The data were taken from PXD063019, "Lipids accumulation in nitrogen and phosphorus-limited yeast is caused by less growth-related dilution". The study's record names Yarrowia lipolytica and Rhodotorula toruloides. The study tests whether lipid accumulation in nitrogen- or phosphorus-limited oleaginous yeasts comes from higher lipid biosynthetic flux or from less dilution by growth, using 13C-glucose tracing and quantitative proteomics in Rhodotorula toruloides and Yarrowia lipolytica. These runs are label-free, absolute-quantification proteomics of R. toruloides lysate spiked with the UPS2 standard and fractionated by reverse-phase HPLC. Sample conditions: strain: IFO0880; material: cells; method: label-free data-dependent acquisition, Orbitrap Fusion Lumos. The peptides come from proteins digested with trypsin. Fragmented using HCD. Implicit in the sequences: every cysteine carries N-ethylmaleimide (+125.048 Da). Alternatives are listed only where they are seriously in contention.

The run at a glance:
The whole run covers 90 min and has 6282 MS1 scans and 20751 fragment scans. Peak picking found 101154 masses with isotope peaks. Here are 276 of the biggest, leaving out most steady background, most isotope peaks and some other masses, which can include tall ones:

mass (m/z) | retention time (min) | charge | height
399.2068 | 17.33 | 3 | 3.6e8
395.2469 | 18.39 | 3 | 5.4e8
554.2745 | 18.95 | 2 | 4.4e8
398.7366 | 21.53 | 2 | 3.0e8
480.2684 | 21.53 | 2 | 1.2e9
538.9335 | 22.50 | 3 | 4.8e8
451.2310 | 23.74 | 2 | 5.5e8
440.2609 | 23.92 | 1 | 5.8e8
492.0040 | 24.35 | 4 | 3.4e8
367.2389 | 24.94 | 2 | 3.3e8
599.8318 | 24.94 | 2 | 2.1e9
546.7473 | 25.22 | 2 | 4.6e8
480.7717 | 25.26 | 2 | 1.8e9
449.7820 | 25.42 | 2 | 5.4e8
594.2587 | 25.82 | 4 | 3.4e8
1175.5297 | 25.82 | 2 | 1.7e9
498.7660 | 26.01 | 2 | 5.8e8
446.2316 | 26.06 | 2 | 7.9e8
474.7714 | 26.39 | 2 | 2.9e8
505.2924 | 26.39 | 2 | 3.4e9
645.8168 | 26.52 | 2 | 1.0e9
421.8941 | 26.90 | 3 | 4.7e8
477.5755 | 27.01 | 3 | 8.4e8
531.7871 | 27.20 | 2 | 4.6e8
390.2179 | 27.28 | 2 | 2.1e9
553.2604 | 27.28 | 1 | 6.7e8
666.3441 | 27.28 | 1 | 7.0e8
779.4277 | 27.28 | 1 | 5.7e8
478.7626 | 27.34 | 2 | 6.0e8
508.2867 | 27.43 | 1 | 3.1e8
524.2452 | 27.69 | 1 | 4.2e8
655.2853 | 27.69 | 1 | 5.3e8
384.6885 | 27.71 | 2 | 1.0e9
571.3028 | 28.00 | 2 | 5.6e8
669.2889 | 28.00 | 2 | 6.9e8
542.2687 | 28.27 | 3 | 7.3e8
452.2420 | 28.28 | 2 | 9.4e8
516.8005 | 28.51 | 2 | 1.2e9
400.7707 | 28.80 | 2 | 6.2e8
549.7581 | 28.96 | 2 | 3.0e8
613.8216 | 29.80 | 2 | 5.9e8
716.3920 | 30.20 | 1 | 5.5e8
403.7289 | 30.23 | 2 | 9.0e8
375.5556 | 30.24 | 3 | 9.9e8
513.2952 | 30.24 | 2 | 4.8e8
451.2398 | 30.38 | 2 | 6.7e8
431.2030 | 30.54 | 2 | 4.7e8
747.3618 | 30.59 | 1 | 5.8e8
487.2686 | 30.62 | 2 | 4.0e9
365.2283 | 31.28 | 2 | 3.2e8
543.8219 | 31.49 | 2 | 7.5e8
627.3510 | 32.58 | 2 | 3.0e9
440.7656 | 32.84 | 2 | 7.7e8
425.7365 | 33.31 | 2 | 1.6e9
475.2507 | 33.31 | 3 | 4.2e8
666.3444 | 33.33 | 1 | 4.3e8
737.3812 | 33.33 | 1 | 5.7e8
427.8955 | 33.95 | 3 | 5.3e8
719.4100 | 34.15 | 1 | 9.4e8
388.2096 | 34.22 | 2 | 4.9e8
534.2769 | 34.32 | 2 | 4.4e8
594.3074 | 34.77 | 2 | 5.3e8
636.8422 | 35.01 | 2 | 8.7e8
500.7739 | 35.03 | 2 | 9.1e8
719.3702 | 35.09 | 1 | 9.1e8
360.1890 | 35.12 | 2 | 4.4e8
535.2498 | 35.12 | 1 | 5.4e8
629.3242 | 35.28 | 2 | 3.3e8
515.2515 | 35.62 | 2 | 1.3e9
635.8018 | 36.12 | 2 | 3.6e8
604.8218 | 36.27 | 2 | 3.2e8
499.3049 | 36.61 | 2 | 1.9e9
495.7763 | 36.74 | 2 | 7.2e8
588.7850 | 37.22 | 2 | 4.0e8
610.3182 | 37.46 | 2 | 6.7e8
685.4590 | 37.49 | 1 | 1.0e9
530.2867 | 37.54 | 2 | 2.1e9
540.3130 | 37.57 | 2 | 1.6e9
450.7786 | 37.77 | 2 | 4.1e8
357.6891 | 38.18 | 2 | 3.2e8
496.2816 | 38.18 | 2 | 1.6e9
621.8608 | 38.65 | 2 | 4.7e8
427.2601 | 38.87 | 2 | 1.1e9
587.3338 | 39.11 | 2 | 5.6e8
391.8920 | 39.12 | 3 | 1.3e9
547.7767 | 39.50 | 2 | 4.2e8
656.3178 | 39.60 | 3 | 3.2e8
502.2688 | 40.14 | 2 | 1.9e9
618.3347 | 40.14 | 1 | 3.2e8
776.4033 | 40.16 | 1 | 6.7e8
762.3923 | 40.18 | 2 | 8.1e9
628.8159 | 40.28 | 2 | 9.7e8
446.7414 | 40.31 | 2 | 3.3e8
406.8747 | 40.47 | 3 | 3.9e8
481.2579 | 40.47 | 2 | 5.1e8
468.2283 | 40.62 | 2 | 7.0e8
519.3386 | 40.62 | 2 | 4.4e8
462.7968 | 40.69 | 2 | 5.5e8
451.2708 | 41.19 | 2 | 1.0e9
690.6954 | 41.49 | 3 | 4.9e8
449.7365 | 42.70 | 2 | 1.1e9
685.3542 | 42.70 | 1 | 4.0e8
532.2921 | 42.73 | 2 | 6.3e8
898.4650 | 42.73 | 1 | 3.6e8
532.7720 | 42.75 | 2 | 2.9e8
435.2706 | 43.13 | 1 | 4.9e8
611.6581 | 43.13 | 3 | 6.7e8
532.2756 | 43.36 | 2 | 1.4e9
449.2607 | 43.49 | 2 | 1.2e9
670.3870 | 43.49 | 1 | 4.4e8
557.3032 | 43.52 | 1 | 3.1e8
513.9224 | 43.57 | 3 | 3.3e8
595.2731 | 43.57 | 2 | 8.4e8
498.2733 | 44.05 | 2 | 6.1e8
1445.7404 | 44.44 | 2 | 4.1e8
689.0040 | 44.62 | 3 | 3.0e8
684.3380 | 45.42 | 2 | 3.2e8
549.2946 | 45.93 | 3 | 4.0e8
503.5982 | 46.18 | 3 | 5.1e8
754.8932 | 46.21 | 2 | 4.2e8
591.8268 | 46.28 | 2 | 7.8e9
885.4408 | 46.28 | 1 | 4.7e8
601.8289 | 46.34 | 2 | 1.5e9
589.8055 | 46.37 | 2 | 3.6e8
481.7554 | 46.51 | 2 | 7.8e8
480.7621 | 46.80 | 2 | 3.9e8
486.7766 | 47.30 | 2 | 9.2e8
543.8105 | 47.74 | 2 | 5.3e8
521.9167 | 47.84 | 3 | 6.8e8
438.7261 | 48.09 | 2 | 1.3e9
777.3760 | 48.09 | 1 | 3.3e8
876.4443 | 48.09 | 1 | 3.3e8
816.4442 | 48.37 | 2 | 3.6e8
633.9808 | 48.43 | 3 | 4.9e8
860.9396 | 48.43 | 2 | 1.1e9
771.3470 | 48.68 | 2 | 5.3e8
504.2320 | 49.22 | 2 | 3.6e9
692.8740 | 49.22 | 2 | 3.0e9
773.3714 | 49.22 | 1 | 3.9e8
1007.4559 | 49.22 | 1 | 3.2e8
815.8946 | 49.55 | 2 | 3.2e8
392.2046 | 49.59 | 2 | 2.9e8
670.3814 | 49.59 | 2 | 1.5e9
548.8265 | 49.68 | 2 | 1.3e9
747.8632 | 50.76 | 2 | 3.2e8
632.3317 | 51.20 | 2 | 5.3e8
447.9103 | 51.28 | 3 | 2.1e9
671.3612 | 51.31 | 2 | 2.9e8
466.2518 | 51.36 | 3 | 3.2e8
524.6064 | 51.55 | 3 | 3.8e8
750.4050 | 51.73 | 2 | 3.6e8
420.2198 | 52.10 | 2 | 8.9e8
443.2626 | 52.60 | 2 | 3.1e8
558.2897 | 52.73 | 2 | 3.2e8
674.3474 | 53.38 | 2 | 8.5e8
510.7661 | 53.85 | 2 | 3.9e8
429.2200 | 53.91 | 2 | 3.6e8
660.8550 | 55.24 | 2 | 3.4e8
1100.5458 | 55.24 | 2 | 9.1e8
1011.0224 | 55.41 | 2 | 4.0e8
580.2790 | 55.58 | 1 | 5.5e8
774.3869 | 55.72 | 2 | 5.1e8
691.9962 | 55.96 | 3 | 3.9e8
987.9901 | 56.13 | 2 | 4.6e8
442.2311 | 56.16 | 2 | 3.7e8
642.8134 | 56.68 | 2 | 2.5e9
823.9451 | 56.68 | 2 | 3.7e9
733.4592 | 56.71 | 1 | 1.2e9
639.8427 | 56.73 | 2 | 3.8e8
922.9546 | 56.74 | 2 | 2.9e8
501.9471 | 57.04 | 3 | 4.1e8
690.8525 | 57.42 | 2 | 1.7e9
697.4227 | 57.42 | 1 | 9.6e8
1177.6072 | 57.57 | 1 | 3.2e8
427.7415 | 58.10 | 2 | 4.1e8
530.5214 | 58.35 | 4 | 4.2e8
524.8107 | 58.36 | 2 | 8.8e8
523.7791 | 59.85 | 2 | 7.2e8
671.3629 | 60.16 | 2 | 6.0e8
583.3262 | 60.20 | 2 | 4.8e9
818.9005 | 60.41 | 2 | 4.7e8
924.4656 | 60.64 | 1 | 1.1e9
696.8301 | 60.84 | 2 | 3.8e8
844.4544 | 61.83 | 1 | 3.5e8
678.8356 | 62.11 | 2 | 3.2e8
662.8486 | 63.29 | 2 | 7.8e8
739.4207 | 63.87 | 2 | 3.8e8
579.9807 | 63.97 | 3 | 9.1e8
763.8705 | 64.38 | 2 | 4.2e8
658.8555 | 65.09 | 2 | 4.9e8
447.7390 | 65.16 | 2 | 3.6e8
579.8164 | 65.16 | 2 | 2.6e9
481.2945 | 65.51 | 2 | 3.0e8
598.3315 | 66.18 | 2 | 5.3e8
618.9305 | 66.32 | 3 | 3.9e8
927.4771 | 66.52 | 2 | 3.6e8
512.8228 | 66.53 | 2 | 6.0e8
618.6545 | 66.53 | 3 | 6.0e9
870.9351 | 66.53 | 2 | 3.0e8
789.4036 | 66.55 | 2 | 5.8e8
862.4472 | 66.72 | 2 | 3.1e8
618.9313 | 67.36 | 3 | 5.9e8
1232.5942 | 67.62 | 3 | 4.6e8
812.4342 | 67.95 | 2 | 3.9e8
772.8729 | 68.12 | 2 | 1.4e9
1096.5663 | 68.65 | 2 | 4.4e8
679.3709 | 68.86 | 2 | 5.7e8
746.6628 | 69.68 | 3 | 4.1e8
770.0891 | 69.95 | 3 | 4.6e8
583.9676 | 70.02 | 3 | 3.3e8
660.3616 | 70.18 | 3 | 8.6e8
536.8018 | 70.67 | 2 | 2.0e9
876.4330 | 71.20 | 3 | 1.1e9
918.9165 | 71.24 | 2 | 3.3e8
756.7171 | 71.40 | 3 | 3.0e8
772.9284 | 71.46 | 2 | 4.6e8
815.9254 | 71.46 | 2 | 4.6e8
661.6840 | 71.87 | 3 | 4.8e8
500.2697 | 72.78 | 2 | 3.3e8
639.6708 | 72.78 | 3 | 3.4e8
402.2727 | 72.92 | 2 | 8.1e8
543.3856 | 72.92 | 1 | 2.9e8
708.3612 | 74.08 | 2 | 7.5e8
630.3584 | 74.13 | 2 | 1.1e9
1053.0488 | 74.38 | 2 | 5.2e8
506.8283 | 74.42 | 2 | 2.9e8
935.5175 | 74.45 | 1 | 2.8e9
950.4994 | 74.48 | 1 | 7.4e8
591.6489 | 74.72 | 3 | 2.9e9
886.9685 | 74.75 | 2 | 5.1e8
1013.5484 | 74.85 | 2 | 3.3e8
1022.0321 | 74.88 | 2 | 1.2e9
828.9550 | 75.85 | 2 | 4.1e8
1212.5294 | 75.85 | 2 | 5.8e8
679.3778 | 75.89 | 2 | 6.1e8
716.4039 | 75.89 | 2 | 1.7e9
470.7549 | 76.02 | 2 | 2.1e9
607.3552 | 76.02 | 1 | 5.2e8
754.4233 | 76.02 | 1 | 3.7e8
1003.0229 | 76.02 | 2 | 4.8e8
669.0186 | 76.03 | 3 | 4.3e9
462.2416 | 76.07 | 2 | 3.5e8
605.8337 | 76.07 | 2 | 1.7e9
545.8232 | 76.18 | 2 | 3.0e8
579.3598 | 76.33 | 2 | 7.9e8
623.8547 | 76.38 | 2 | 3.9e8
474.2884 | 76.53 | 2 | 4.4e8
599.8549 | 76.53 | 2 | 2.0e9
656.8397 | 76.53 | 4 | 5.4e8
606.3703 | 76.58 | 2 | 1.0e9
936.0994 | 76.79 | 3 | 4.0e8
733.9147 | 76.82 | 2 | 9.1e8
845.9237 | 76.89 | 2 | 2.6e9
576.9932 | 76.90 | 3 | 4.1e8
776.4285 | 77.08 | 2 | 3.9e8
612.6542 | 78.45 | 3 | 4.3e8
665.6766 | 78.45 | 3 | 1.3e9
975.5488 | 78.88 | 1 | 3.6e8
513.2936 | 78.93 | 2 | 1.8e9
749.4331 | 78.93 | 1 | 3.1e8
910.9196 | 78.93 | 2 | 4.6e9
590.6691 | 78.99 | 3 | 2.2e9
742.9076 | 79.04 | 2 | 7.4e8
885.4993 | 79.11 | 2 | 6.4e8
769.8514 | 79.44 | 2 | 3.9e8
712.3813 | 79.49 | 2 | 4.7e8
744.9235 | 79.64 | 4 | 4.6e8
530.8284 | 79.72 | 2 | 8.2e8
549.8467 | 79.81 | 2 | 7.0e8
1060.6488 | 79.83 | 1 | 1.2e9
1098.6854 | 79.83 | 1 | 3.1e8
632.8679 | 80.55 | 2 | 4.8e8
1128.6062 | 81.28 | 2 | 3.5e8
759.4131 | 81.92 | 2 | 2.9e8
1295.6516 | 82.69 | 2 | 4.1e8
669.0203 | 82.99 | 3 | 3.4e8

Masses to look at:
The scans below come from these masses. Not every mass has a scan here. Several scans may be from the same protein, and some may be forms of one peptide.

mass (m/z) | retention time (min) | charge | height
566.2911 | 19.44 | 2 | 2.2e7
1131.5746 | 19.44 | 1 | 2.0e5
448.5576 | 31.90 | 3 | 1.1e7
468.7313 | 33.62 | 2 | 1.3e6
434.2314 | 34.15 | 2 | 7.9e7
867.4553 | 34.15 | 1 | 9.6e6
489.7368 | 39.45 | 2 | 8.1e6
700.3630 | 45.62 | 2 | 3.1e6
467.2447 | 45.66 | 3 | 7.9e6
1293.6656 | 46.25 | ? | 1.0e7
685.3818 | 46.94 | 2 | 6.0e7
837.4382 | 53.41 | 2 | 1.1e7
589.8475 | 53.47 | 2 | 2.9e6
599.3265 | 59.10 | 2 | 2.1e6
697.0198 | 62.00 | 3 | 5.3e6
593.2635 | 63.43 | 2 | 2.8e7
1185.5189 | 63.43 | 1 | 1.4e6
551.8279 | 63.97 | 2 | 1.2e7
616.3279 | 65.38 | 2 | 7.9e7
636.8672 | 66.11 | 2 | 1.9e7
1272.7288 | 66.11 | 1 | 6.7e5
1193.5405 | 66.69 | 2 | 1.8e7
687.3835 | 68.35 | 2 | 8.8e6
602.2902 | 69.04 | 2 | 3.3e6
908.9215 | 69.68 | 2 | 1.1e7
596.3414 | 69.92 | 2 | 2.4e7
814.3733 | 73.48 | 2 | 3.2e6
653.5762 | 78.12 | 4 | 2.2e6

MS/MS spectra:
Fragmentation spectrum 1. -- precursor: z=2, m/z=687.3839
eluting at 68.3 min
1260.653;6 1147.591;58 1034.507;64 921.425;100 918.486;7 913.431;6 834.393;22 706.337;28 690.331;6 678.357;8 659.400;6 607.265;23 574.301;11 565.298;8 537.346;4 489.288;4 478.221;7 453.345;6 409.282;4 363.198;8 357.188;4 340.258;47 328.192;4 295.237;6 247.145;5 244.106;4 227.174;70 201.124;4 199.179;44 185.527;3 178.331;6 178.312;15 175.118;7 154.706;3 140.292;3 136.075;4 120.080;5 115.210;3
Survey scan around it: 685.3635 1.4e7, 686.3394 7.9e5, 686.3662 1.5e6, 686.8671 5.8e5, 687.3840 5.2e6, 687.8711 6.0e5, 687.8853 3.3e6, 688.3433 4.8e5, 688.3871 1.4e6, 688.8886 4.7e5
Peak labels: 175.118 (y1), 199.179 (a2), 201.124 (int LS), 227.174 (b2), 340.258 (b3), 363.198 (y3), 453.345 (b4), 478.221 (y4), 565.298 (y10-H2O++), 574.301 (y10++), 607.265 (y5), 706.337 (y6), 834.393 (y7), 921.425 (y8), 1034.507 (y9), 1147.591 (y10)
Peptide call: ILLLSQVEDSTR 99%
Source protein: BY PROTMAP: gi|472581008|gb|EMS18769.1| iron complex transport system ATP-binding protein [Rhodosporidium toruloides NP11] (FGENESH: predicted gene_9.19, A0A0K3CJI3)

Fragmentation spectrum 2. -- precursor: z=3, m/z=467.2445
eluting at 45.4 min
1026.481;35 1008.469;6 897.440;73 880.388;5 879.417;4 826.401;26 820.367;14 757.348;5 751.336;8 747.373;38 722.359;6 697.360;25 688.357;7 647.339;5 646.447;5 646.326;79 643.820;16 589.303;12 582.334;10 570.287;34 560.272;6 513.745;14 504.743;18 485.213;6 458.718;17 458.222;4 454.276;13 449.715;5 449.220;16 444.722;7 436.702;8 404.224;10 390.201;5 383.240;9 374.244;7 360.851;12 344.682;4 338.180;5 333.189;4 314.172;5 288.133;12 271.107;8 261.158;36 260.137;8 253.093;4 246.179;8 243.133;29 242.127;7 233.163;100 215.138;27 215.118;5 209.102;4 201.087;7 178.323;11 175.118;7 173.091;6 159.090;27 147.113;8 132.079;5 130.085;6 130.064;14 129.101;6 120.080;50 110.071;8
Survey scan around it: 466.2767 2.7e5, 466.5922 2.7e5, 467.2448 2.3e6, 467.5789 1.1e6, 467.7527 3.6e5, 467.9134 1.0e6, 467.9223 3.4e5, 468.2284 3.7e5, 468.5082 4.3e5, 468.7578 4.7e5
Peak labels: 110.071 (immonium H), 120.080 (immonium F), 129.101 (y1-H2O), 130.085 (y1-NH3), 147.113 (y1), 173.091 (int EA-CO), 201.087 (int EA), 209.102 (int AH), 215.138 (int LE-CO), 233.163 (a2), 243.133 (int LE), 246.179 (y2), 261.158 (b2), 314.172 (int LEA), 374.244 (b3), 383.240 (y3), 390.201 (int FLE), 449.220 (y8++), 454.276 (y4), 504.743 (y9-H2O++), 513.745 (y9++), 570.287 (y10++), 582.334 (y5), 643.820 (y11++), 697.360 (y6), 826.401 (y7), 897.440 (y8), 1008.469 (y9-H2O), 1026.481 (y9)
Peptide call: LFLEAEDQAHVK 99%
Source protein: Dipeptidyl-peptidase V (AAT19DRAFT_8736, A0A2T0AI30)

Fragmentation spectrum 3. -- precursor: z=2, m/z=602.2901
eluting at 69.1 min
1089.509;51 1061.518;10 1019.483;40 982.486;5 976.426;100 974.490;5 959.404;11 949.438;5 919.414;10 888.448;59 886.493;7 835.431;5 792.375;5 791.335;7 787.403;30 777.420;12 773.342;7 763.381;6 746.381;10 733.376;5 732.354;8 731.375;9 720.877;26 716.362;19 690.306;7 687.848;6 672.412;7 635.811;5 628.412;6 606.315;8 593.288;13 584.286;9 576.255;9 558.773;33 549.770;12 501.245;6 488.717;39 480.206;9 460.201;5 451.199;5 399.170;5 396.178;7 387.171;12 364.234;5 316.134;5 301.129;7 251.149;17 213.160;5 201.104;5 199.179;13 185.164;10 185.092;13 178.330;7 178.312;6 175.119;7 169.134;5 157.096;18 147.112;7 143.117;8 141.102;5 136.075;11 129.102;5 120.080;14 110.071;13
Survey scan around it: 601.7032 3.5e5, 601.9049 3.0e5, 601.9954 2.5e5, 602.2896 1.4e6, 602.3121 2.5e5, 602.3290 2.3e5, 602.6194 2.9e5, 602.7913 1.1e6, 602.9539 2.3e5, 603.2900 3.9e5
Peak labels: 129.102 (y1-H2O), 147.112 (y1), 157.096 (a2), 185.092 (b2), 316.134 (b3), 399.170 (b4-H2O), 501.245 (y8-H2O++), 549.770 (y9-H2O++), 558.773 (y9++), 593.288 (precursor-H2O++), 716.362 (y5), 787.403 (y6), 888.448 (y7), 1019.483 (y8)
Peptide call: SPMTALDCLK 95%
Source protein: Proteophosphoglycan ppg4 (FGENESH: predicted gene_2.182, A0A0K3C925)

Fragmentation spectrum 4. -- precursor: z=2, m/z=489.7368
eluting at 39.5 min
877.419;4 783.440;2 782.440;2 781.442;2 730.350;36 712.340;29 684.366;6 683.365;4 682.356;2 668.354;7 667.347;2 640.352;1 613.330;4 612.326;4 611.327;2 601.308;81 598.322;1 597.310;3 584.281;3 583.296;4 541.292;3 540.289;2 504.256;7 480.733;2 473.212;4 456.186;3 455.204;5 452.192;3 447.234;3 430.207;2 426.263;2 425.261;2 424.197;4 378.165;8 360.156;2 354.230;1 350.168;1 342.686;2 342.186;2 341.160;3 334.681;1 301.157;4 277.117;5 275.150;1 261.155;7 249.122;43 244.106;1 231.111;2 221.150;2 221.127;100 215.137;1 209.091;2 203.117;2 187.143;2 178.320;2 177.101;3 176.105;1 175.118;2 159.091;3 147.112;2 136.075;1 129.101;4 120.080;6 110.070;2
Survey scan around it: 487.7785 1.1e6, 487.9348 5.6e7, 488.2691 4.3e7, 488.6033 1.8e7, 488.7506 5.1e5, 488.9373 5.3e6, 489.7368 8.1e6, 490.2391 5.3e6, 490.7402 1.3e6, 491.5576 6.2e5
Peak labels: 120.080 (immonium F), 129.101 (y1-H2O), 147.112 (y1), 159.091 (immonium W), 221.127 (a2), 231.111 (b2-H2O), 244.106 (int GW), 249.122 (b2), 261.155 (y2), 277.117 (int FE), 301.157 (y5++), 341.160 (int PGW), 350.168 (a3), 360.156 (b3-H2O), 378.165 (b3), 430.207 (y3-NH3), 447.234 (y3), 455.204 (int PGWN), 480.733 (precursor-H2O++), 504.256 (y4), 584.281 (y5-NH3), 601.308 (y5), 712.340 (y6-H2O), 730.350 (y6), 877.419 (y7)
Peptide call: TFEPGWNK 99%
Source protein: Proteasome subunit beta (FGENESH: predicted gene_5.109, A0A0K3CCR2)

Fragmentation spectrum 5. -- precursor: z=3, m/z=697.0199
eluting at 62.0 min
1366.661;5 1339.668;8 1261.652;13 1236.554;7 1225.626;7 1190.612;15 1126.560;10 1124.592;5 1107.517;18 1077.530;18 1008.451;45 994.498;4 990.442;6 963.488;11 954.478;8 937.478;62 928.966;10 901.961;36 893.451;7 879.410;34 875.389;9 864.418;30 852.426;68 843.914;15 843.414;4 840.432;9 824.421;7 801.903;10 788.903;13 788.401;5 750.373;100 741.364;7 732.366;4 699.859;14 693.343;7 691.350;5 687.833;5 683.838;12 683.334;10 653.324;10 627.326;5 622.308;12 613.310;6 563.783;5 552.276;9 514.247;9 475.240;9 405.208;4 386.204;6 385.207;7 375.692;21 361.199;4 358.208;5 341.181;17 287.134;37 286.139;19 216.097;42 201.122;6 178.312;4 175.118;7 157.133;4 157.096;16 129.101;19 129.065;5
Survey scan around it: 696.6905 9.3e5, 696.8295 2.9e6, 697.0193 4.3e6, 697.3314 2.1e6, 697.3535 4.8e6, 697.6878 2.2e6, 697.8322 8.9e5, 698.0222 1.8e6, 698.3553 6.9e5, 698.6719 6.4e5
Peak labels: 175.118 (y1), 201.122 (int VT), 216.097 (b2), 287.134 (b3), 358.208 (a4), 375.692 (y6++), 386.204 (b4), 405.208 (y3), 552.276 (y4), 563.783 (b11++), 653.324 (y5), 699.859 (y12++), 732.366 (y6-H2O), 750.373 (y6), 801.903 (y14++), 843.414 (y15-H2O++), 843.914 (y15-NH3++), 852.426 (y15++), 864.418 (y7), 893.451 (b17++), 901.961 (y16++), 928.966 (y17-NH3++), 937.478 (y17++), 963.488 (y8), 994.498 (y18++), 1077.530 (y9), 1126.560 (b11), 1190.612 (y10), 1225.626 (b12), 1261.652 (y11), 1339.668 (b13)
Peptide call: TNAVTGFHALNVNPTFTER 99%
Source protein: Putative TfdA family taurine dioxygenase (FGENESH: predicted gene_16.78, A0A0K3CV70)
Looks chimeric with: GVEVEEGAFNWR (2+, m/z 696.83): 157.096 (b2), 286.139 (b3), 361.199 (y2), 385.207 (b4), 475.240 (y3), 514.247 (b5), 622.308 (y4), 693.343 (y5), 879.410 (y7), 1008.451 (y8), 1107.517 (y9), 1236.554 (y10)

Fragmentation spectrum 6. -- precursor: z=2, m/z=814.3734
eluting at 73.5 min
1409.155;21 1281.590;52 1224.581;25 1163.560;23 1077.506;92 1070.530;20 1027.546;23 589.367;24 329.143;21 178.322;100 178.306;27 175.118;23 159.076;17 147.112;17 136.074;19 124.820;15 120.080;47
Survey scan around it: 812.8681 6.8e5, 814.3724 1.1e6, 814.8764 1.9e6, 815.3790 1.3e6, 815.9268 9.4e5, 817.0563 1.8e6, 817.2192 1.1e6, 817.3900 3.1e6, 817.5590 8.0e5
Peak labels: 120.080 (immonium F), 147.112 (y1), 159.076 (b2), 329.143 (b4-H2O), 1077.506 (y9), 1224.581 (y10), 1281.590 (y11)
Peptide call: TGSTGFGQAFCDAIK 90%
Source protein: Dipeptidyl-peptidase V (AAT19DRAFT_8736, A0A2T0AI30)

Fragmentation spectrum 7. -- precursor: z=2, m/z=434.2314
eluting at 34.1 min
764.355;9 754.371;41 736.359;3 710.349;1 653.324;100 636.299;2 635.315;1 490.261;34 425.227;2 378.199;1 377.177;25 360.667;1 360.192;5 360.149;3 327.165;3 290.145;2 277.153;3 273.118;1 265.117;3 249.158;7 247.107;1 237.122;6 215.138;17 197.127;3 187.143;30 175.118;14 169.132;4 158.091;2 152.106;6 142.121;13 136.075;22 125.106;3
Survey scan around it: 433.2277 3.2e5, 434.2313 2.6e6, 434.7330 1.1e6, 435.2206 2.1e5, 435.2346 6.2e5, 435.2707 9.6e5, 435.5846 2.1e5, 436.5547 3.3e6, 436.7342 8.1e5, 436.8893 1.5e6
Peak labels: 136.075 (immonium Y), 158.091 (y1-NH3), 175.118 (y1), 187.143 (a2), 197.127 (b2-H2O), 215.138 (b2), 237.122 (y4-NH3++), 247.107 (int TY-H2O), 249.158 (int YL-CO), 265.117 (int TY), 273.118 (y2-NH3), 277.153 (int YL), 290.145 (y2), 327.165 (y5++), 360.149 (y3-NH3), 360.192 (b3-H2O), 377.177 (y3), 378.199 (b3), 425.227 (precursor-H2O++), 490.261 (y4), 635.315 (y5-H2O), 636.299 (y5-NH3), 653.324 (y5), 736.359 (y6-H2O), 754.371 (y6)
Peptide call: LTYLSDR 99%
Source protein: Proteasome subunit beta (FGENESH: predicted gene_5.109, A0A0K3CCR2)

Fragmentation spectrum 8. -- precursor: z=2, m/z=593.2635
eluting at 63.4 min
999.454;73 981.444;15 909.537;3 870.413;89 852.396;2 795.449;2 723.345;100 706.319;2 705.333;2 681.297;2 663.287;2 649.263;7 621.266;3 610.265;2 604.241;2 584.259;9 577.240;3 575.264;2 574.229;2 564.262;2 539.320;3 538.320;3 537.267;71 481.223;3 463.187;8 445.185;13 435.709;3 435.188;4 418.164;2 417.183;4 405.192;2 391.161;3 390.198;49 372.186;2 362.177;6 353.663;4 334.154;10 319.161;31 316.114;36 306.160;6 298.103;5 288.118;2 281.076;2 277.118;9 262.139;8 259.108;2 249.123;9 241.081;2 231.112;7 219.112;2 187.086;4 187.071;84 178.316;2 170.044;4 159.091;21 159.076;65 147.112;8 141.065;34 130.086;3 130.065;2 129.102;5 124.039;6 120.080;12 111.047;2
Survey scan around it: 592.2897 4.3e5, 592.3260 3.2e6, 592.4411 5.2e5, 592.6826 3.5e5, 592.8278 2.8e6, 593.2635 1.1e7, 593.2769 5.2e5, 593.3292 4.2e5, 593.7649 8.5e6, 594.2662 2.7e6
Peak labels: 120.080 (immonium F), 129.102 (y1-H2O), 130.086 (y1-NH3), 147.112 (y1), 159.076 (a2), 159.091 (immonium W), 187.071 (b2), 219.112 (int FA), 249.123 (int EF-CO), 259.108 (int EF-H2O), 262.139 (y2), 277.118 (int EF), 288.118 (a3), 298.103 (b3-H2O), 306.160 (int FW-CO), 316.114 (b3), 319.161 (y3), 334.154 (int FW), 353.663 (y6-NH3++), 362.177 (y6++), 372.186 (y4-H2O), 390.198 (y4), 391.161 (int FAGD), 405.192 (int WFA), 435.709 (y7++), 481.223 (int FWF), 537.267 (y5), 584.259 (precursor-H2O++), 610.265 (int EFWF), 621.266 (a5), 649.263 (b5), 705.333 (y6-H2O), 706.319 (y6-NH3), 723.345 (y6), 852.396 (y7-H2O), 870.413 (y7), 981.444 (y8-H2O), 999.454 (y8)
Peptide call: GEEFWFAGDK 99%
Source protein: Dipeptidyl-peptidase V (AAT19DRAFT_8736, A0A2T0AI30)

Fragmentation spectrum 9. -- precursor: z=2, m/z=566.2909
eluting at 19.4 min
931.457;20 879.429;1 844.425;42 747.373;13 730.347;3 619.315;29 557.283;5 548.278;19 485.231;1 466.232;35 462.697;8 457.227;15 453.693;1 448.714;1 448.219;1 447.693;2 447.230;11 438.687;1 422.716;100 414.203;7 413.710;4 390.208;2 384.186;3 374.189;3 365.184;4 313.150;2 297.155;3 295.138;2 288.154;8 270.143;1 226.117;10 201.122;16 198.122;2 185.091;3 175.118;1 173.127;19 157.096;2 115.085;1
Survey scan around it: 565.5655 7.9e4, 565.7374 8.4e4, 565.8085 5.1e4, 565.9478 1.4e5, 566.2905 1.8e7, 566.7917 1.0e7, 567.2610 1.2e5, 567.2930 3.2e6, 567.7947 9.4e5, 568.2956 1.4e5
Peak labels: 157.096 (int SP-CO), 173.127 (a2), 175.118 (y1), 185.091 (int SP), 198.122 (int PQ-CO), 201.122 (b2), 226.117 (int PQ), 270.143 (b3-H2O), 288.154 (b3), 295.138 (int SPQ-H2O), 297.155 (int PQA), 313.150 (int SPQ), 365.184 (y8-H2O++), 374.189 (y8++), 384.186 (int SPQA), 390.208 (y4), 413.710 (y9-H2O++), 414.203 (y9-NH3++), 422.716 (y9++), 447.230 (y5), 457.227 (y10-H2O++), 466.232 (y10++), 548.278 (y6), 557.283 (precursor-H2O++), 619.315 (y7), 730.347 (y8-NH3), 747.373 (y8), 844.425 (y9), 931.457 (y10)
Peptide call: SLSPQATGGSAR 99%
Source protein: BY PROTMAP: gi|472583799|gb|EMS21423.1| epidermal growth factor receptor substrate 15 [Rhodosporidium toruloides NP11] gi|647402217|emb|CDR48498.1| RHTO0S18e01376g1_1 [Rhodosporidium toruloides] (FGENESH: predicted gene_4.77, A0A0K3CD12)

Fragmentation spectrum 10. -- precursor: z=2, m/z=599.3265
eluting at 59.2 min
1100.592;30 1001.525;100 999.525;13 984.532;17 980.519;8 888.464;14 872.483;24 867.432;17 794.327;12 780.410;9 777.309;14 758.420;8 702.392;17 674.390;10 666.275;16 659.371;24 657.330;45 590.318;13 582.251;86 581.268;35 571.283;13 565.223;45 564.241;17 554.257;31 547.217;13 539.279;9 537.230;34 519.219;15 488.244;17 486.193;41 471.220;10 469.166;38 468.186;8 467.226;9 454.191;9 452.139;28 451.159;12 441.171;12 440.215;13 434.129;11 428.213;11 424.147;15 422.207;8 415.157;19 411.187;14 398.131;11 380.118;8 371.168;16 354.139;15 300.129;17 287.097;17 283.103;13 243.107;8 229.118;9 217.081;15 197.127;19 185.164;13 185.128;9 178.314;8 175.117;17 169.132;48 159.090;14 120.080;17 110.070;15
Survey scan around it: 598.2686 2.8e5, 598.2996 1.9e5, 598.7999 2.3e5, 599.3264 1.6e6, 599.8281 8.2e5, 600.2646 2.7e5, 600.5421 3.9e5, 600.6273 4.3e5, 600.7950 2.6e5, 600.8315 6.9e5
Peak labels: 169.132 (a2), 175.117 (y1), 197.127 (b2), 422.207 (b4-H2O), 440.215 (b4), 539.279 (b5), 590.318 (precursor-H2O++), 659.371 (y5), 872.483 (y7), 1001.525 (y8), 1100.592 (y9)
Peptide call: PVENVEELIR 99%
Source protein: BY PROTMAP: gi|472586391|gb|EMS23919.1| bud emergence protein 1 [Rhodosporidium toruloides NP11] gi|647397521|emb|CDR40593.1| RHTO0S05e05248g1_1 [Rhodosporidium toruloides] (FGENESH: predicted gene_6.327, A0A0K3CCR1)

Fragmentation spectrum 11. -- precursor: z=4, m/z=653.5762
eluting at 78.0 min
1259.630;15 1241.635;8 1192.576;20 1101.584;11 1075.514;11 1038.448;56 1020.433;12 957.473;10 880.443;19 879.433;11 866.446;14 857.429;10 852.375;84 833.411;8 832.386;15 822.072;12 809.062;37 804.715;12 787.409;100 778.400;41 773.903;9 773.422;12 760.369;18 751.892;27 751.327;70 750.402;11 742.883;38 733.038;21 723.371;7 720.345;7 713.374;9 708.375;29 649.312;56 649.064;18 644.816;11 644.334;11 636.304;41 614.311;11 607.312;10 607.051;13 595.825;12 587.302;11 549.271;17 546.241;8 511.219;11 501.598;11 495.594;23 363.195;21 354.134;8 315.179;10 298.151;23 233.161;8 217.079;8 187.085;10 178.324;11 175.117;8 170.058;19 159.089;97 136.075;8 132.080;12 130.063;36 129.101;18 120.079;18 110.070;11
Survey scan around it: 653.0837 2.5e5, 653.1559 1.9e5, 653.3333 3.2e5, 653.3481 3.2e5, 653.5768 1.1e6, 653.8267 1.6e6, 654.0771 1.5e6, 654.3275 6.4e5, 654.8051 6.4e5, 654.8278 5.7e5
Peak labels: 110.070 (immonium H), 159.089 (immonium W), 175.117 (y1), 217.079 (int TD), 298.151 (b2-NH3), 315.179 (b2), 363.195 (y3), 501.598 (b14+++), 511.219 (y8-NH3++), 546.241 (y9-H2O++), 549.271 (y4), 587.302 (b16+++), 595.825 (b11++), 614.311 (b5), 636.304 (y5), 649.064 (precursor-H2O++++), 649.312 (precursor-NH3++++), 708.375 (b13++), 713.374 (b6), 742.883 (b14-H2O++), 751.327 (y6), 751.892 (b14++), 778.400 (b15-H2O++), 787.409 (b15++), 852.375 (y7), 880.443 (b16++), 1020.433 (y8-H2O), 1038.448 (y8)
Peptide call: KWPMAVLLHGGPQSAWTDSWSTR 99%
Source protein: Dipeptidyl-peptidase V (AAT19DRAFT_8736, A0A2T0AI30)

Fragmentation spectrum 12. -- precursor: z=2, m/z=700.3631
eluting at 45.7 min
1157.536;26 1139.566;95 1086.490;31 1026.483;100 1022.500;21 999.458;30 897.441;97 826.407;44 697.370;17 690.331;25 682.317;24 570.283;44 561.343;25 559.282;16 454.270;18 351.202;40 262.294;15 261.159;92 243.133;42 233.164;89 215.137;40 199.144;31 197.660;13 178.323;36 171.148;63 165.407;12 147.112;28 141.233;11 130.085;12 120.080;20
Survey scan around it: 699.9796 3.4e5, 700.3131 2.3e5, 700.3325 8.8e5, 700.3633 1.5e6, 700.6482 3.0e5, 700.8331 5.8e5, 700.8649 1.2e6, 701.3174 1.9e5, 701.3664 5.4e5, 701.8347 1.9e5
Same neutral mass as scan 2, in a different charge state and at about the same time. Recurring here: scan 2's b2, y1, y4, y6, y7, y8, y9 and y10++.
Peak labels: 120.080 (immonium F), 130.085 (y1-NH3), 147.112 (y1), 215.137 (int LE-CO), 233.164 (a2), 243.133 (int LE), 261.159 (b2), 454.270 (y4), 570.283 (y10++), 697.370 (y6), 826.407 (y7), 897.441 (y8), 1026.483 (y9), 1139.566 (y10)
Peptide call: LFLEAEDQAHVK 99%
Source protein: Dipeptidyl-peptidase V (AAT19DRAFT_8736, A0A2T0AI30)

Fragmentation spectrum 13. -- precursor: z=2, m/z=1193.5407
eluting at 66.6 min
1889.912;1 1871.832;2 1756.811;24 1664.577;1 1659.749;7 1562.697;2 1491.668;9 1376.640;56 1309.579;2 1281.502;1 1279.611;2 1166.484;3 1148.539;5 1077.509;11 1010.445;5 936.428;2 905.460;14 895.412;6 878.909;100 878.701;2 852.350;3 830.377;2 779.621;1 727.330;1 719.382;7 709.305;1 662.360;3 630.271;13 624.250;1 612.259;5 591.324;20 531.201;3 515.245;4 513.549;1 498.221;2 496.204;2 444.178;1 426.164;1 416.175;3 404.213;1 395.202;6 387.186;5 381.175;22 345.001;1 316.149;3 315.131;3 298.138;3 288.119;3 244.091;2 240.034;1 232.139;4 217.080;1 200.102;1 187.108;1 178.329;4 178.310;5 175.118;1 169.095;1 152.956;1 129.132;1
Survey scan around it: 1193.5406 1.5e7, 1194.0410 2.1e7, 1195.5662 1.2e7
Peak labels: 169.095 (b2-H2O), 175.118 (y1), 187.108 (b2), 200.102 (int AQ), 217.080 (int SE), 232.139 (y2), 244.091 (int QD), 288.119 (int SEA), 298.138 (b3-H2O), 315.131 (int AQD), 316.149 (b3), 381.175 (int DPPA), 387.186 (b4), 395.202 (y3), 416.175 (int SEAQ), 498.221 (b5-NH3), 515.245 (b5), 591.324 (y5), 612.259 (b6-H2O), 630.271 (b6), 662.360 (y6), 709.305 (b7-H2O), 719.382 (y7), 727.330 (b7), 830.377 (y16++), 878.909 (y17++), 895.412 (b9), 905.460 (y8), 936.428 (y18++), 1010.445 (b10), 1077.509 (y10), 1148.539 (y11), 1309.579 (b13), 1376.640 (y13), 1491.668 (y14), 1562.697 (y15), 1659.749 (y16), 1756.811 (y17), 1871.832 (y18)
Peptide call: VSEAQDPPADPMAGDWGAPVYGR 99%
Source protein: FGENESH: predicted gene_6.382 protein (FGENESH: predicted gene_6.382, A0A0K3CCX0)

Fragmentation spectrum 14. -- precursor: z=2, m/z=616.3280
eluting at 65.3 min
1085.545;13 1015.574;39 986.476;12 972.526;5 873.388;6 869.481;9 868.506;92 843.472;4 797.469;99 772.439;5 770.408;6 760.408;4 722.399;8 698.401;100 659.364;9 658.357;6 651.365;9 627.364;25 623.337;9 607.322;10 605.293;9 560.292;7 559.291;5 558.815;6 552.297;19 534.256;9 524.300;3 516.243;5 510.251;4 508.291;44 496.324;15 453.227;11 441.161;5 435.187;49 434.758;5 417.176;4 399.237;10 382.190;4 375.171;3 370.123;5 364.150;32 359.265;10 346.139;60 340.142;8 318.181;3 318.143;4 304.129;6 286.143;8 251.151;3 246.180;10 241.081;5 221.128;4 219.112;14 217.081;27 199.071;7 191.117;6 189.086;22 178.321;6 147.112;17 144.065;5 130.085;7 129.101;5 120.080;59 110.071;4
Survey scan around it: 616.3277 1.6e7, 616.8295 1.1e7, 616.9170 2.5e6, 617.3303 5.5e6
Peak labels: 110.071 (immonium H), 120.080 (immonium F), 129.101 (y1-H2O), 130.085 (y1-NH3), 147.112 (y1), 189.086 (a2), 191.117 (int FA-CO), 199.071 (b2-H2O), 217.081 (b2), 219.112 (int FA), 246.180 (y2), 251.151 (int HL), 318.181 (int FAV), 340.142 (int AMH), 346.139 (b3-H2O), 359.265 (y3), 364.150 (b3), 382.190 (int MHL), 399.237 (y7++), 417.176 (b4-H2O), 434.758 (y8++), 435.187 (b4), 453.227 (int AMHL), 496.324 (y4), 508.291 (y9++), 516.243 (b5-H2O), 534.256 (b5), 558.815 (y10++), 605.293 (b6), 607.322 (precursor-H2O++), 627.364 (y5), 698.401 (y6), 797.469 (y7), 868.506 (y8), 873.388 (b8), 986.476 (b9), 1015.574 (y9), 1085.545 (b10)
Peptide call: DTFAVAMHLVK 99%
Source protein: BY PROTMAP: gi|472583799|gb|EMS21423.1| epidermal growth factor receptor substrate 15 [Rhodosporidium toruloides NP11] gi|647402217|emb|CDR48498.1| RHTO0S18e01376g1_1 [Rhodosporidium toruloides] (FGENESH: predicted gene_4.77, A0A0K3CD12)

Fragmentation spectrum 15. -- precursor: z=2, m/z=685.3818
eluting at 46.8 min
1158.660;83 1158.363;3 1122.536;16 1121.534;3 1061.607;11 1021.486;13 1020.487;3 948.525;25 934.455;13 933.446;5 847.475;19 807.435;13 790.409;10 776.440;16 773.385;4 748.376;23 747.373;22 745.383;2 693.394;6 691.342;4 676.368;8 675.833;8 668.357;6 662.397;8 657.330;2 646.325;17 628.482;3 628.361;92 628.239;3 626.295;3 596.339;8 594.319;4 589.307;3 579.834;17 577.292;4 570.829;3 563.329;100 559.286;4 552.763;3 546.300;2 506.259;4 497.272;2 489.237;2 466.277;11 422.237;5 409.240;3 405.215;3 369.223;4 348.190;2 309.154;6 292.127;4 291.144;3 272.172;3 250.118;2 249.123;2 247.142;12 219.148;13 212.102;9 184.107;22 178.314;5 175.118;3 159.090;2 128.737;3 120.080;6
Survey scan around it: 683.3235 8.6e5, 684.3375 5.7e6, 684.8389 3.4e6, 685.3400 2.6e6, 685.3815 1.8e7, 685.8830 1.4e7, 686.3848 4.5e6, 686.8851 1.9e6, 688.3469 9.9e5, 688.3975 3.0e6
Peak labels: 175.118 (y1), 184.107 (a2), 212.102 (b2), 272.172 (y2), 291.144 (b3-H2O), 292.127 (b3-NH3), 309.154 (b3), 369.223 (y3), 405.215 (b4-NH3), 409.240 (int PPLT), 422.237 (b4), 466.277 (y4), 497.272 (int PLTAN), 506.259 (b5-NH3), 546.300 (y5-NH3), 563.329 (y5), 570.829 (y11-H2O++), 577.292 (b6-NH3), 579.834 (y11++), 594.319 (b6), 596.339 (int PLTANV), 628.361 (y12++), 662.397 (y6), 691.342 (b7-NH3), 776.440 (y7), 790.409 (b8-NH3), 807.435 (b8), 847.475 (y8), 948.525 (y9), 1061.607 (y10), 1158.660 (y11)
Peptide call: NPPLTANVPPPPR 99%
Source protein: Protein transport protein SEC31 (AAT19DRAFT_12671, A0A2T0AGX2)
Looks chimeric with: VFTSWTGGGAAASR (2+, m/z 684.34): 247.142 (b2), 348.190 (b3), 589.307 (y7), 646.325 (y8), 747.373 (y9), 933.446 (y10), 1020.487 (y11), 1121.534 (y12)

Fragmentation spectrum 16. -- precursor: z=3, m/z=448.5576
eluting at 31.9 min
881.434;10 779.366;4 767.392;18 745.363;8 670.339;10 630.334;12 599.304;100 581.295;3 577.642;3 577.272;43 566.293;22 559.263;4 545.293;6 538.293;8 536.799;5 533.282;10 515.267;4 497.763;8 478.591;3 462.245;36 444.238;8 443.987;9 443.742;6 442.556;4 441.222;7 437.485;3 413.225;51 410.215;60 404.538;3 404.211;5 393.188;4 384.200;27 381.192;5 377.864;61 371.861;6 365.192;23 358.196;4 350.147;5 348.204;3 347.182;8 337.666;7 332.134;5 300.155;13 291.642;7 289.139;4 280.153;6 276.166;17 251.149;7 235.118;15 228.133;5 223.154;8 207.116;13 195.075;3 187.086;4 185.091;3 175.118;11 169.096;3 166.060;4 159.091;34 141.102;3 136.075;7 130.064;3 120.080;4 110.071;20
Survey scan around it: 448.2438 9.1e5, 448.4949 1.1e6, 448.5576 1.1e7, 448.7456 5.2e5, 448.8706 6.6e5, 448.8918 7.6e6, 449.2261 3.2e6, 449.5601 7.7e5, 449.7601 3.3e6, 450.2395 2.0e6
Peak labels: 110.071 (immonium H), 141.102 (int PA-CO), 159.091 (immonium W), 169.096 (int PA), 175.118 (y1), 185.091 (a2), 195.075 (b2-H2O), 207.116 (y3++), 223.154 (int HL-CO), 228.133 (int LN), 235.118 (int PH), 251.149 (int HL), 276.166 (y2), 289.139 (b5++), 291.642 (y4-NH3++), 300.155 (y4++), 332.134 (b3-H2O), 337.666 (b6++), 348.204 (int PHL), 350.147 (b3), 365.192 (int HLN), 377.864 (y9+++), 384.200 (y6++), 410.215 (y10+++), 413.225 (y3), 441.222 (y7++), 442.556 (precursor-H2O+++), 462.245 (int PHLN), 497.763 (y8++), 559.263 (b5-H2O), 566.293 (y9++), 577.272 (b5), 581.295 (y4-H2O), 599.304 (y4), 630.334 (int PHLNPA), 670.339 (y5), 745.363 (b7), 767.392 (y6), 881.434 (y7)
Peptide call: DPHLNPAWHTR 99%
Source protein: Dipeptidyl-peptidase V (AAT19DRAFT_8736, A0A2T0AI30)

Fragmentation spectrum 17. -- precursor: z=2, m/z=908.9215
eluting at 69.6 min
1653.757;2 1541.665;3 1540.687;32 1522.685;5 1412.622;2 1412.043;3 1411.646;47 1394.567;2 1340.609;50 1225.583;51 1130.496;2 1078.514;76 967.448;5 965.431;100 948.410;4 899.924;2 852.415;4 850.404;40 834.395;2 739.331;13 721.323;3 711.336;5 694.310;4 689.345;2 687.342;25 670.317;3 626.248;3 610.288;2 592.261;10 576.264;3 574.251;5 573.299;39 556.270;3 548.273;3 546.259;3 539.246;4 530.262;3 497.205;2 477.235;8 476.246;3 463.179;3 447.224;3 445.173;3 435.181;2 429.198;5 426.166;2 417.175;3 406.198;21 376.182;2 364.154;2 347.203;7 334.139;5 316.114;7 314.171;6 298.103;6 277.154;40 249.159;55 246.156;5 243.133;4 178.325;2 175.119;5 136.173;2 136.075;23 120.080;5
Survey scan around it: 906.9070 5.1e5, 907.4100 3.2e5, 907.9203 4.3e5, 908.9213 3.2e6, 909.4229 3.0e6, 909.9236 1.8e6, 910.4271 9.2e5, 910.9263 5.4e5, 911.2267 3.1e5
Peak labels: 120.080 (immonium F), 136.075 (immonium Y), 175.119 (y1), 243.133 (int LE), 246.156 (y2), 249.159 (a2), 277.154 (b2), 298.103 (int EAD-H2O), 314.171 (int LEA), 316.114 (int EAD), 334.139 (int ADF), 347.203 (y3), 406.198 (b3), 429.198 (int LEAD), 447.224 (int ADFI), 463.179 (int EADF), 476.246 (y4), 477.235 (b4), 539.246 (int FIDY), 556.270 (y5-NH3), 573.299 (y5), 574.251 (b5-H2O), 592.261 (b5), 670.317 (y6-NH3), 687.342 (y6), 711.336 (a6), 721.323 (b6-H2O), 739.331 (b6), 834.395 (b7-H2O), 850.404 (y7), 852.415 (b7), 899.924 (precursor-H2O++), 948.410 (y8-NH3), 965.431 (y8), 967.448 (b8), 1078.514 (y9), 1130.496 (b9), 1225.583 (y10), 1340.609 (y11), 1411.646 (y12), 1522.685 (y13-H2O), 1540.687 (y13)
Peptide call: YLEADFIDYNPETAR 99%
Source protein: UDP-glucose:glycoprotein glucosyltransferase (Rt10032_c03g1250, A0A511KA22)

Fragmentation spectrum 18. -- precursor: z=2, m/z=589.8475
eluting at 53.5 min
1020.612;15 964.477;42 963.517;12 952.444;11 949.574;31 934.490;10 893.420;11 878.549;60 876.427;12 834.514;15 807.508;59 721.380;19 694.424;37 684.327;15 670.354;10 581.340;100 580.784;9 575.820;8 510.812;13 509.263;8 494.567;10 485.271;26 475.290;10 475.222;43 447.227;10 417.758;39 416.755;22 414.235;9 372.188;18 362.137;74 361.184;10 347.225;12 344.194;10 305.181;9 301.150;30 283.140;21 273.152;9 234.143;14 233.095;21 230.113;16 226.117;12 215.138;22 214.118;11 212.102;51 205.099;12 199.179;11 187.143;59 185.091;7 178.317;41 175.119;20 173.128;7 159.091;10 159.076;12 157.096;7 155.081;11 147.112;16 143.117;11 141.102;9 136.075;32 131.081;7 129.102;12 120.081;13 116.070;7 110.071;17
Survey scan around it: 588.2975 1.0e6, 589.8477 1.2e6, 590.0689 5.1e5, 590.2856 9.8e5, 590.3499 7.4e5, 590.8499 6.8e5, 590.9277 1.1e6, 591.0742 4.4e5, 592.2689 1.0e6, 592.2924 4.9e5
Peak labels: 110.071 (immonium H), 129.102 (y1-H2O), 131.081 (a2), 147.112 (y1), 159.076 (b2), 212.102 (b3-H2O), 214.118 (int AAA), 230.113 (b3), 234.143 (y2), 283.140 (b4-H2O), 301.150 (b4), 344.194 (a5), 347.225 (y3), 372.188 (b5), 475.290 (y9++), 485.271 (b6), 510.812 (y10++), 581.340 (y5), 694.424 (y6), 807.508 (y7), 878.549 (y8), 949.574 (y9), 1020.612 (y10)
Peptide call: ASAAALLPHLSK 99%
Source protein: BY PROTMAP: gi|472588705|gb|EMS26177.1| Cohesin loading factor [Rhodosporidium toruloides NP11] gi|647396495|emb|CDR38754.1| RHTO0S03e12904g1_1 [Rhodosporidium toruloides] (FGENESH: predicted gene_17.14, A0A0K3CS24)

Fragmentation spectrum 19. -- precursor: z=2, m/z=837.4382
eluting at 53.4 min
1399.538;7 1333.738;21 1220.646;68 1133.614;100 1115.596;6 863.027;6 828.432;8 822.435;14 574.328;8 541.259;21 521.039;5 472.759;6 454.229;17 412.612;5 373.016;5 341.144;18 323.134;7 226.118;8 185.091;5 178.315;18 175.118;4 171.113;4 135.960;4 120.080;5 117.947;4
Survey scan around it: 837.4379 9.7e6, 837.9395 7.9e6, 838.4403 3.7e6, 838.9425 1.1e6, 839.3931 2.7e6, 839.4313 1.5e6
Peak labels: 171.113 (int VA), 175.118 (y1), 185.091 (a2), 226.118 (int PQ), 323.134 (b3-H2O), 341.144 (b3), 454.229 (b4), 541.259 (b5), 822.435 (y8), 828.432 (precursor-H2O++), 1115.596 (y11-H2O), 1133.614 (y11), 1220.646 (y12), 1333.738 (y13)
Peptide call: DPQLSPTLSTTTVASR 90%
Source protein: FGENESH: predicted gene_6.382 protein (FGENESH: predicted gene_6.382, A0A0K3CCX0)

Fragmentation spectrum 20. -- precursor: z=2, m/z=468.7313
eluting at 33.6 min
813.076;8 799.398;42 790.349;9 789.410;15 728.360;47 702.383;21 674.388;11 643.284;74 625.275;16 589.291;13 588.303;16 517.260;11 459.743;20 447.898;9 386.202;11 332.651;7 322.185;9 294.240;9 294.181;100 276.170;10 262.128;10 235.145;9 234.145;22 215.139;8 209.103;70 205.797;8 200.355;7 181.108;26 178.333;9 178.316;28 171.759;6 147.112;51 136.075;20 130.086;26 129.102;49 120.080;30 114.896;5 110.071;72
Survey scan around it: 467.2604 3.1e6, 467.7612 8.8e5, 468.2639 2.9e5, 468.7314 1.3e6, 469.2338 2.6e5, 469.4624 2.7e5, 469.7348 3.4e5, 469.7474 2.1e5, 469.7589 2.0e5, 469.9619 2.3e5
Peak labels: 110.071 (immonium H), 120.080 (immonium F), 129.102 (y1-H2O), 130.086 (y1-NH3), 147.112 (y1), 181.108 (a2), 209.103 (b2), 262.128 (b3-H2O), 276.170 (y2-H2O), 294.181 (y2), 625.275 (b6-H2O), 643.284 (b6), 728.360 (y6), 790.349 (b7), 799.398 (y7)
Peptide call: HAATFDFK 95%
Source protein: Putative TfdA family taurine dioxygenase (FGENESH: predicted gene_16.78, A0A0K3CV70)

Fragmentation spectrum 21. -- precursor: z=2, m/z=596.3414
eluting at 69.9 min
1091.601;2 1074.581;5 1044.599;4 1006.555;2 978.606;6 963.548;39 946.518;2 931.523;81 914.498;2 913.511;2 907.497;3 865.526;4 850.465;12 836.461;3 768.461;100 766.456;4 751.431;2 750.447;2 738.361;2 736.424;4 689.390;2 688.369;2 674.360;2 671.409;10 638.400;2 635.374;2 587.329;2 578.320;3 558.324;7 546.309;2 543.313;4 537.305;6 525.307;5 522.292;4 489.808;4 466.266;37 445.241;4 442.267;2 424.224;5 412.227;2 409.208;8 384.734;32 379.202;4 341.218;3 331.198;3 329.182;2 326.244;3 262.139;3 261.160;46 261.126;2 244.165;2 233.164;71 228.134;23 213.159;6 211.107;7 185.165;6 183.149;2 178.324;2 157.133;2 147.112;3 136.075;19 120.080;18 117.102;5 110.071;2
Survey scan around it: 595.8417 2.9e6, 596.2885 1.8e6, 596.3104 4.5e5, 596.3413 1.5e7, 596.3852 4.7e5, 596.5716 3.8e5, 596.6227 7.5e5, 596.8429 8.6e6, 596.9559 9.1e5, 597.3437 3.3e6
Peak labels: 120.080 (immonium F), 136.075 (immonium Y), 147.112 (y1), 228.134 (int LN), 233.164 (a2), 244.165 (y2), 261.160 (b2), 331.198 (y3), 341.218 (int LLN), 384.734 (y7++), 424.224 (b3), 445.241 (y4), 466.266 (y8++), 525.307 (int PLLNS), 558.324 (y5), 671.409 (y6), 750.447 (y7-H2O), 751.431 (y7-NH3), 768.461 (y7), 913.511 (y8-H2O), 914.498 (y8-NH3), 931.523 (y8), 1044.599 (y9)
Peptide call: FIYPLLNSPK 99%
Source protein: SigF-like NTF2-like domain-containing protein (FGENESH: predicted gene_8.244, A0A0K3CHU8)

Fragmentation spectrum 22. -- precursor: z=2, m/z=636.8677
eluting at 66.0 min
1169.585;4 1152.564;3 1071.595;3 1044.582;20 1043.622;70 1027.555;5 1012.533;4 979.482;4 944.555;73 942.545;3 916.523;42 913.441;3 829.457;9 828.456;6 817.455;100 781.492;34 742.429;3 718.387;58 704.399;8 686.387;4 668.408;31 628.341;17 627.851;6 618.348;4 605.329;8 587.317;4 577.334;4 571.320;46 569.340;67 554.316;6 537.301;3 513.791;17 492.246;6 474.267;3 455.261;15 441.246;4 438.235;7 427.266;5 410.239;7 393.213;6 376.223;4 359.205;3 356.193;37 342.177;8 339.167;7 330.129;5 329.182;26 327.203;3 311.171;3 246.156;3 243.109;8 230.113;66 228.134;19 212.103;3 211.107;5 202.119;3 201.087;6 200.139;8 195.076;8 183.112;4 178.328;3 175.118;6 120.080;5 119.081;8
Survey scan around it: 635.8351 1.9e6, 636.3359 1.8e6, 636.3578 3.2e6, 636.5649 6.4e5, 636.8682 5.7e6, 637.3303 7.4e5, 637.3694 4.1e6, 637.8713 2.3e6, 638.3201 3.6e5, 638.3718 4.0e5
Peak labels: 175.118 (y1), 200.139 (int QV-CO), 202.119 (a2), 212.103 (b2-H2O), 228.134 (int QV), 230.113 (b2), 311.171 (b3-H2O), 329.182 (b3), 342.177 (y3-NH3), 359.205 (y3), 376.223 (int VYL), 455.261 (y4-NH3), 492.246 (b4), 569.340 (y5), 577.334 (y10-H2O++), 587.317 (b5-H2O), 605.329 (b5), 668.408 (y6), 686.387 (b6-H2O), 704.399 (b6), 781.492 (y7), 944.555 (y8), 1043.622 (y9)
Peptide call: TQVYLVPLSPR 99%
Source protein: Dipeptidyl-peptidase V (AAT19DRAFT_8736, A0A2T0AI30)
Looks chimeric with: AEELSLPGLDAR (2+, m/z 635.83): 201.087 (b2), 246.156 (y2), 330.129 (b3), 474.267 (y4), 628.341 (y6), 828.456 (y8)

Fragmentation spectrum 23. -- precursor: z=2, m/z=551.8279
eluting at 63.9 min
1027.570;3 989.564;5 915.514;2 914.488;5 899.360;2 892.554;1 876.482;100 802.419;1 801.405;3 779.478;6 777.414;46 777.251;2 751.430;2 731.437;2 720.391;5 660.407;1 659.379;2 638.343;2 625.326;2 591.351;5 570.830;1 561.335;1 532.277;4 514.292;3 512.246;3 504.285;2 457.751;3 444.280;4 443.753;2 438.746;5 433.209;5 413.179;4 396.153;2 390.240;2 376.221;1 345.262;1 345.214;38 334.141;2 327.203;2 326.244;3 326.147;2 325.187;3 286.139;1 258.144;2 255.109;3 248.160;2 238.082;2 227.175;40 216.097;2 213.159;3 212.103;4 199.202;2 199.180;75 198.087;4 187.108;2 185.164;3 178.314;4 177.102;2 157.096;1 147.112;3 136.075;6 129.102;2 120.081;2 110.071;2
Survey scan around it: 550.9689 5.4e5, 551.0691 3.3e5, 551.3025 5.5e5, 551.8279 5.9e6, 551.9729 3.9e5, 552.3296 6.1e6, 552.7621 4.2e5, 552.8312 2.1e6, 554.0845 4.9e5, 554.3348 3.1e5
Peak labels: 120.081 (immonium F), 129.102 (y1-H2O), 147.112 (y1), 157.096 (int VG), 185.164 (int IV-CO), 199.180 (a2), 213.159 (int IV), 227.175 (b2), 248.160 (y2), 286.139 (int VGE), 326.244 (b3), 327.203 (y3-H2O), 334.141 (int GEF), 345.214 (y3), 433.209 (int VGEF), 438.746 (y8++), 444.280 (y4), 591.351 (y5), 659.379 (b6), 720.391 (y6), 777.414 (y7), 876.482 (y8), 989.564 (y9)
Peptide call: LIVGEFVPTK 99%
Source protein: BY PROTMAP: gi|472581008|gb|EMS18769.1| iron complex transport system ATP-binding protein [Rhodosporidium toruloides NP11] (FGENESH: predicted gene_9.19, A0A0K3CJI3)

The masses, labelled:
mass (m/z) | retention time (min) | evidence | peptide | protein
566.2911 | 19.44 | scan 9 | SLSPQATGGSAR | BY PROTMAP: gi|472583799|gb|EMS21423.1| epidermal growth factor receptor substrate 15 [Rhodosporidium toruloides NP11] gi|647402217|emb|CDR48498.1| RHTO0S18e01376g1_1 [Rhodosporidium toruloides] (A0A0K3CD12)
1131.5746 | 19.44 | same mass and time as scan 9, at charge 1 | SLSPQATGGSAR | BY PROTMAP: gi|472583799|gb|EMS21423.1| epidermal growth factor receptor substrate 15 [Rhodosporidium toruloides NP11] gi|647402217|emb|CDR48498.1| RHTO0S18e01376g1_1 [Rhodosporidium toruloides] (A0A0K3CD12)
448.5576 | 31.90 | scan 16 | DPHLNPAWHTR | Dipeptidyl-peptidase V (A0A2T0AI30)
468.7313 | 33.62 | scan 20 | HAATFDFK | Putative TfdA family taurine dioxygenase (A0A0K3CV70)
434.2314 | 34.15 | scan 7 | LTYLSDR | Proteasome subunit beta (A0A0K3CCR2)
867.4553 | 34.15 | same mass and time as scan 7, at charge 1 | LTYLSDR | Proteasome subunit beta (A0A0K3CCR2)
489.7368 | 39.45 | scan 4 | TFEPGWNK | Proteasome subunit beta (A0A0K3CCR2)
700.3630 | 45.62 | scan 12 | LFLEAEDQAHVK | Dipeptidyl-peptidase V (A0A2T0AI30)
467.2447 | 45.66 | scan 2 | LFLEAEDQAHVK | Dipeptidyl-peptidase V (A0A2T0AI30)
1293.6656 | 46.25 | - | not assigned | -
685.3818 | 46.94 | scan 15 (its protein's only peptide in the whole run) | NPPLTANVPPPPR | Protein transport protein SEC31 (A0A2T0AGX2) (rests on one peptide)
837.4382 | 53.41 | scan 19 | DPQLSPTLSTTTVASR | FGENESH: predicted gene_6.382 protein (A0A0K3CCX0)
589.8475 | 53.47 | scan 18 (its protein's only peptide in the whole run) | ASAAALLPHLSK | BY PROTMAP: gi|472588705|gb|EMS26177.1| Cohesin loading factor [Rhodosporidium toruloides NP11] gi|647396495|emb|CDR38754.1| RHTO0S03e12904g1_1 [Rhodosporidium toruloides] (A0A0K3CS24) (rests on one peptide)
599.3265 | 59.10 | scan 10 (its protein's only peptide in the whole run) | PVENVEELIR | BY PROTMAP: gi|472586391|gb|EMS23919.1| bud emergence protein 1 [Rhodosporidium toruloides NP11] gi|647397521|emb|CDR40593.1| RHTO0S05e05248g1_1 [Rhodosporidium toruloides] (A0A0K3CCR1) (rests on one peptide)
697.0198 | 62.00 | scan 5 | TNAVTGFHALNVNPTFTER | Putative TfdA family taurine dioxygenase (A0A0K3CV70)
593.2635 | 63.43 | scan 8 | GEEFWFAGDK | Dipeptidyl-peptidase V (A0A2T0AI30)
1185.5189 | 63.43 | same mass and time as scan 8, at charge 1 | GEEFWFAGDK | Dipeptidyl-peptidase V (A0A2T0AI30)
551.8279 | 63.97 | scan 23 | LIVGEFVPTK | BY PROTMAP: gi|472581008|gb|EMS18769.1| iron complex transport system ATP-binding protein [Rhodosporidium toruloides NP11] (A0A0K3CJI3)
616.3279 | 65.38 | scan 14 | DTFAVAMHLVK | BY PROTMAP: gi|472583799|gb|EMS21423.1| epidermal growth factor receptor substrate 15 [Rhodosporidium toruloides NP11] gi|647402217|emb|CDR48498.1| RHTO0S18e01376g1_1 [Rhodosporidium toruloides] (A0A0K3CD12)
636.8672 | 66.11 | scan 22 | TQVYLVPLSPR | Dipeptidyl-peptidase V (A0A2T0AI30)
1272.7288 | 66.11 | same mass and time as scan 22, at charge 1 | TQVYLVPLSPR | Dipeptidyl-peptidase V (A0A2T0AI30)
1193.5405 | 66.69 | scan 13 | VSEAQDPPADPMAGDWGAPVYGR | FGENESH: predicted gene_6.382 protein (A0A0K3CCX0)
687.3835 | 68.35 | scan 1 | ILLLSQVEDSTR | BY PROTMAP: gi|472581008|gb|EMS18769.1| iron complex transport system ATP-binding protein [Rhodosporidium toruloides NP11] (A0A0K3CJI3)
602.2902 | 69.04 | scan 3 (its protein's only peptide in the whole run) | SPMTALDCLK | Proteophosphoglycan ppg4 (A0A0K3C925) (rests on one peptide)
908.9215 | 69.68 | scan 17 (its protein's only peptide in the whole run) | YLEADFIDYNPETAR | UDP-glucose:glycoprotein glucosyltransferase (A0A511KA22) (rests on one peptide)
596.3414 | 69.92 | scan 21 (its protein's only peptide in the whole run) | FIYPLLNSPK | SigF-like NTF2-like domain-containing protein (A0A0K3CHU8) (rests on one peptide)
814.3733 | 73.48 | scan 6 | TGSTGFGQAFCDAIK | Dipeptidyl-peptidase V (A0A2T0AI30)
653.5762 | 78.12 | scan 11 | KWPMAVLLHGGPQSAWTDSWSTR | Dipeptidyl-peptidase V (A0A2T0AI30)

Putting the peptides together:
- Scans 1 and 23: 2 peptides of BY PROTMAP: gi|472581008|gb|EMS18769.1| iron complex transport system ATP-binding protein [Rhodosporidium toruloides NP11] (FGENESH: predicted gene_9.19, A0A0K3CJI3). These scans cover residues 95-106 and 503-512 of its 719 residues.
- Scans 2, 6, 8, 11, 12, 16 and 22: 6 peptides of Dipeptidyl-peptidase V (AAT19DRAFT_8736, A0A2T0AI30). These scans cover residues 337-358, 438-449, 535-544, 579-601 and 620-634 of its 817 residues.
- Scans 4 and 7: 2 peptides of Proteasome subunit beta (FGENESH: predicted gene_5.109, A0A0K3CCR2). These scans cover residues 59-65 and 165-172 of its 225 residues.
- Scans 5 and 20: 2 peptides of Putative TfdA family taurine dioxygenase (FGENESH: predicted gene_16.78, A0A0K3CV70). These scans cover residues 292-310 and 357-364 of its 398 residues.
- Scans 9 and 14: 2 peptides of BY PROTMAP: gi|472583799|gb|EMS21423.1| epidermal growth factor receptor substrate 15 [Rhodosporidium toruloides NP11] gi|647402217|emb|CDR48498.1| RHTO0S18e01376g1_1 [Rhodosporidium toruloides] (FGENESH: predicted gene_4.77, A0A0K3CD12). These scans cover residues 357-367 and 472-483 of its 1438 residues.
- Scans 13 and 19: 2 peptides of FGENESH: predicted gene_6.382 protein (FGENESH: predicted gene_6.382, A0A0K3CCX0). These scans cover residues 20-35 and 456-478 of its 502 residues.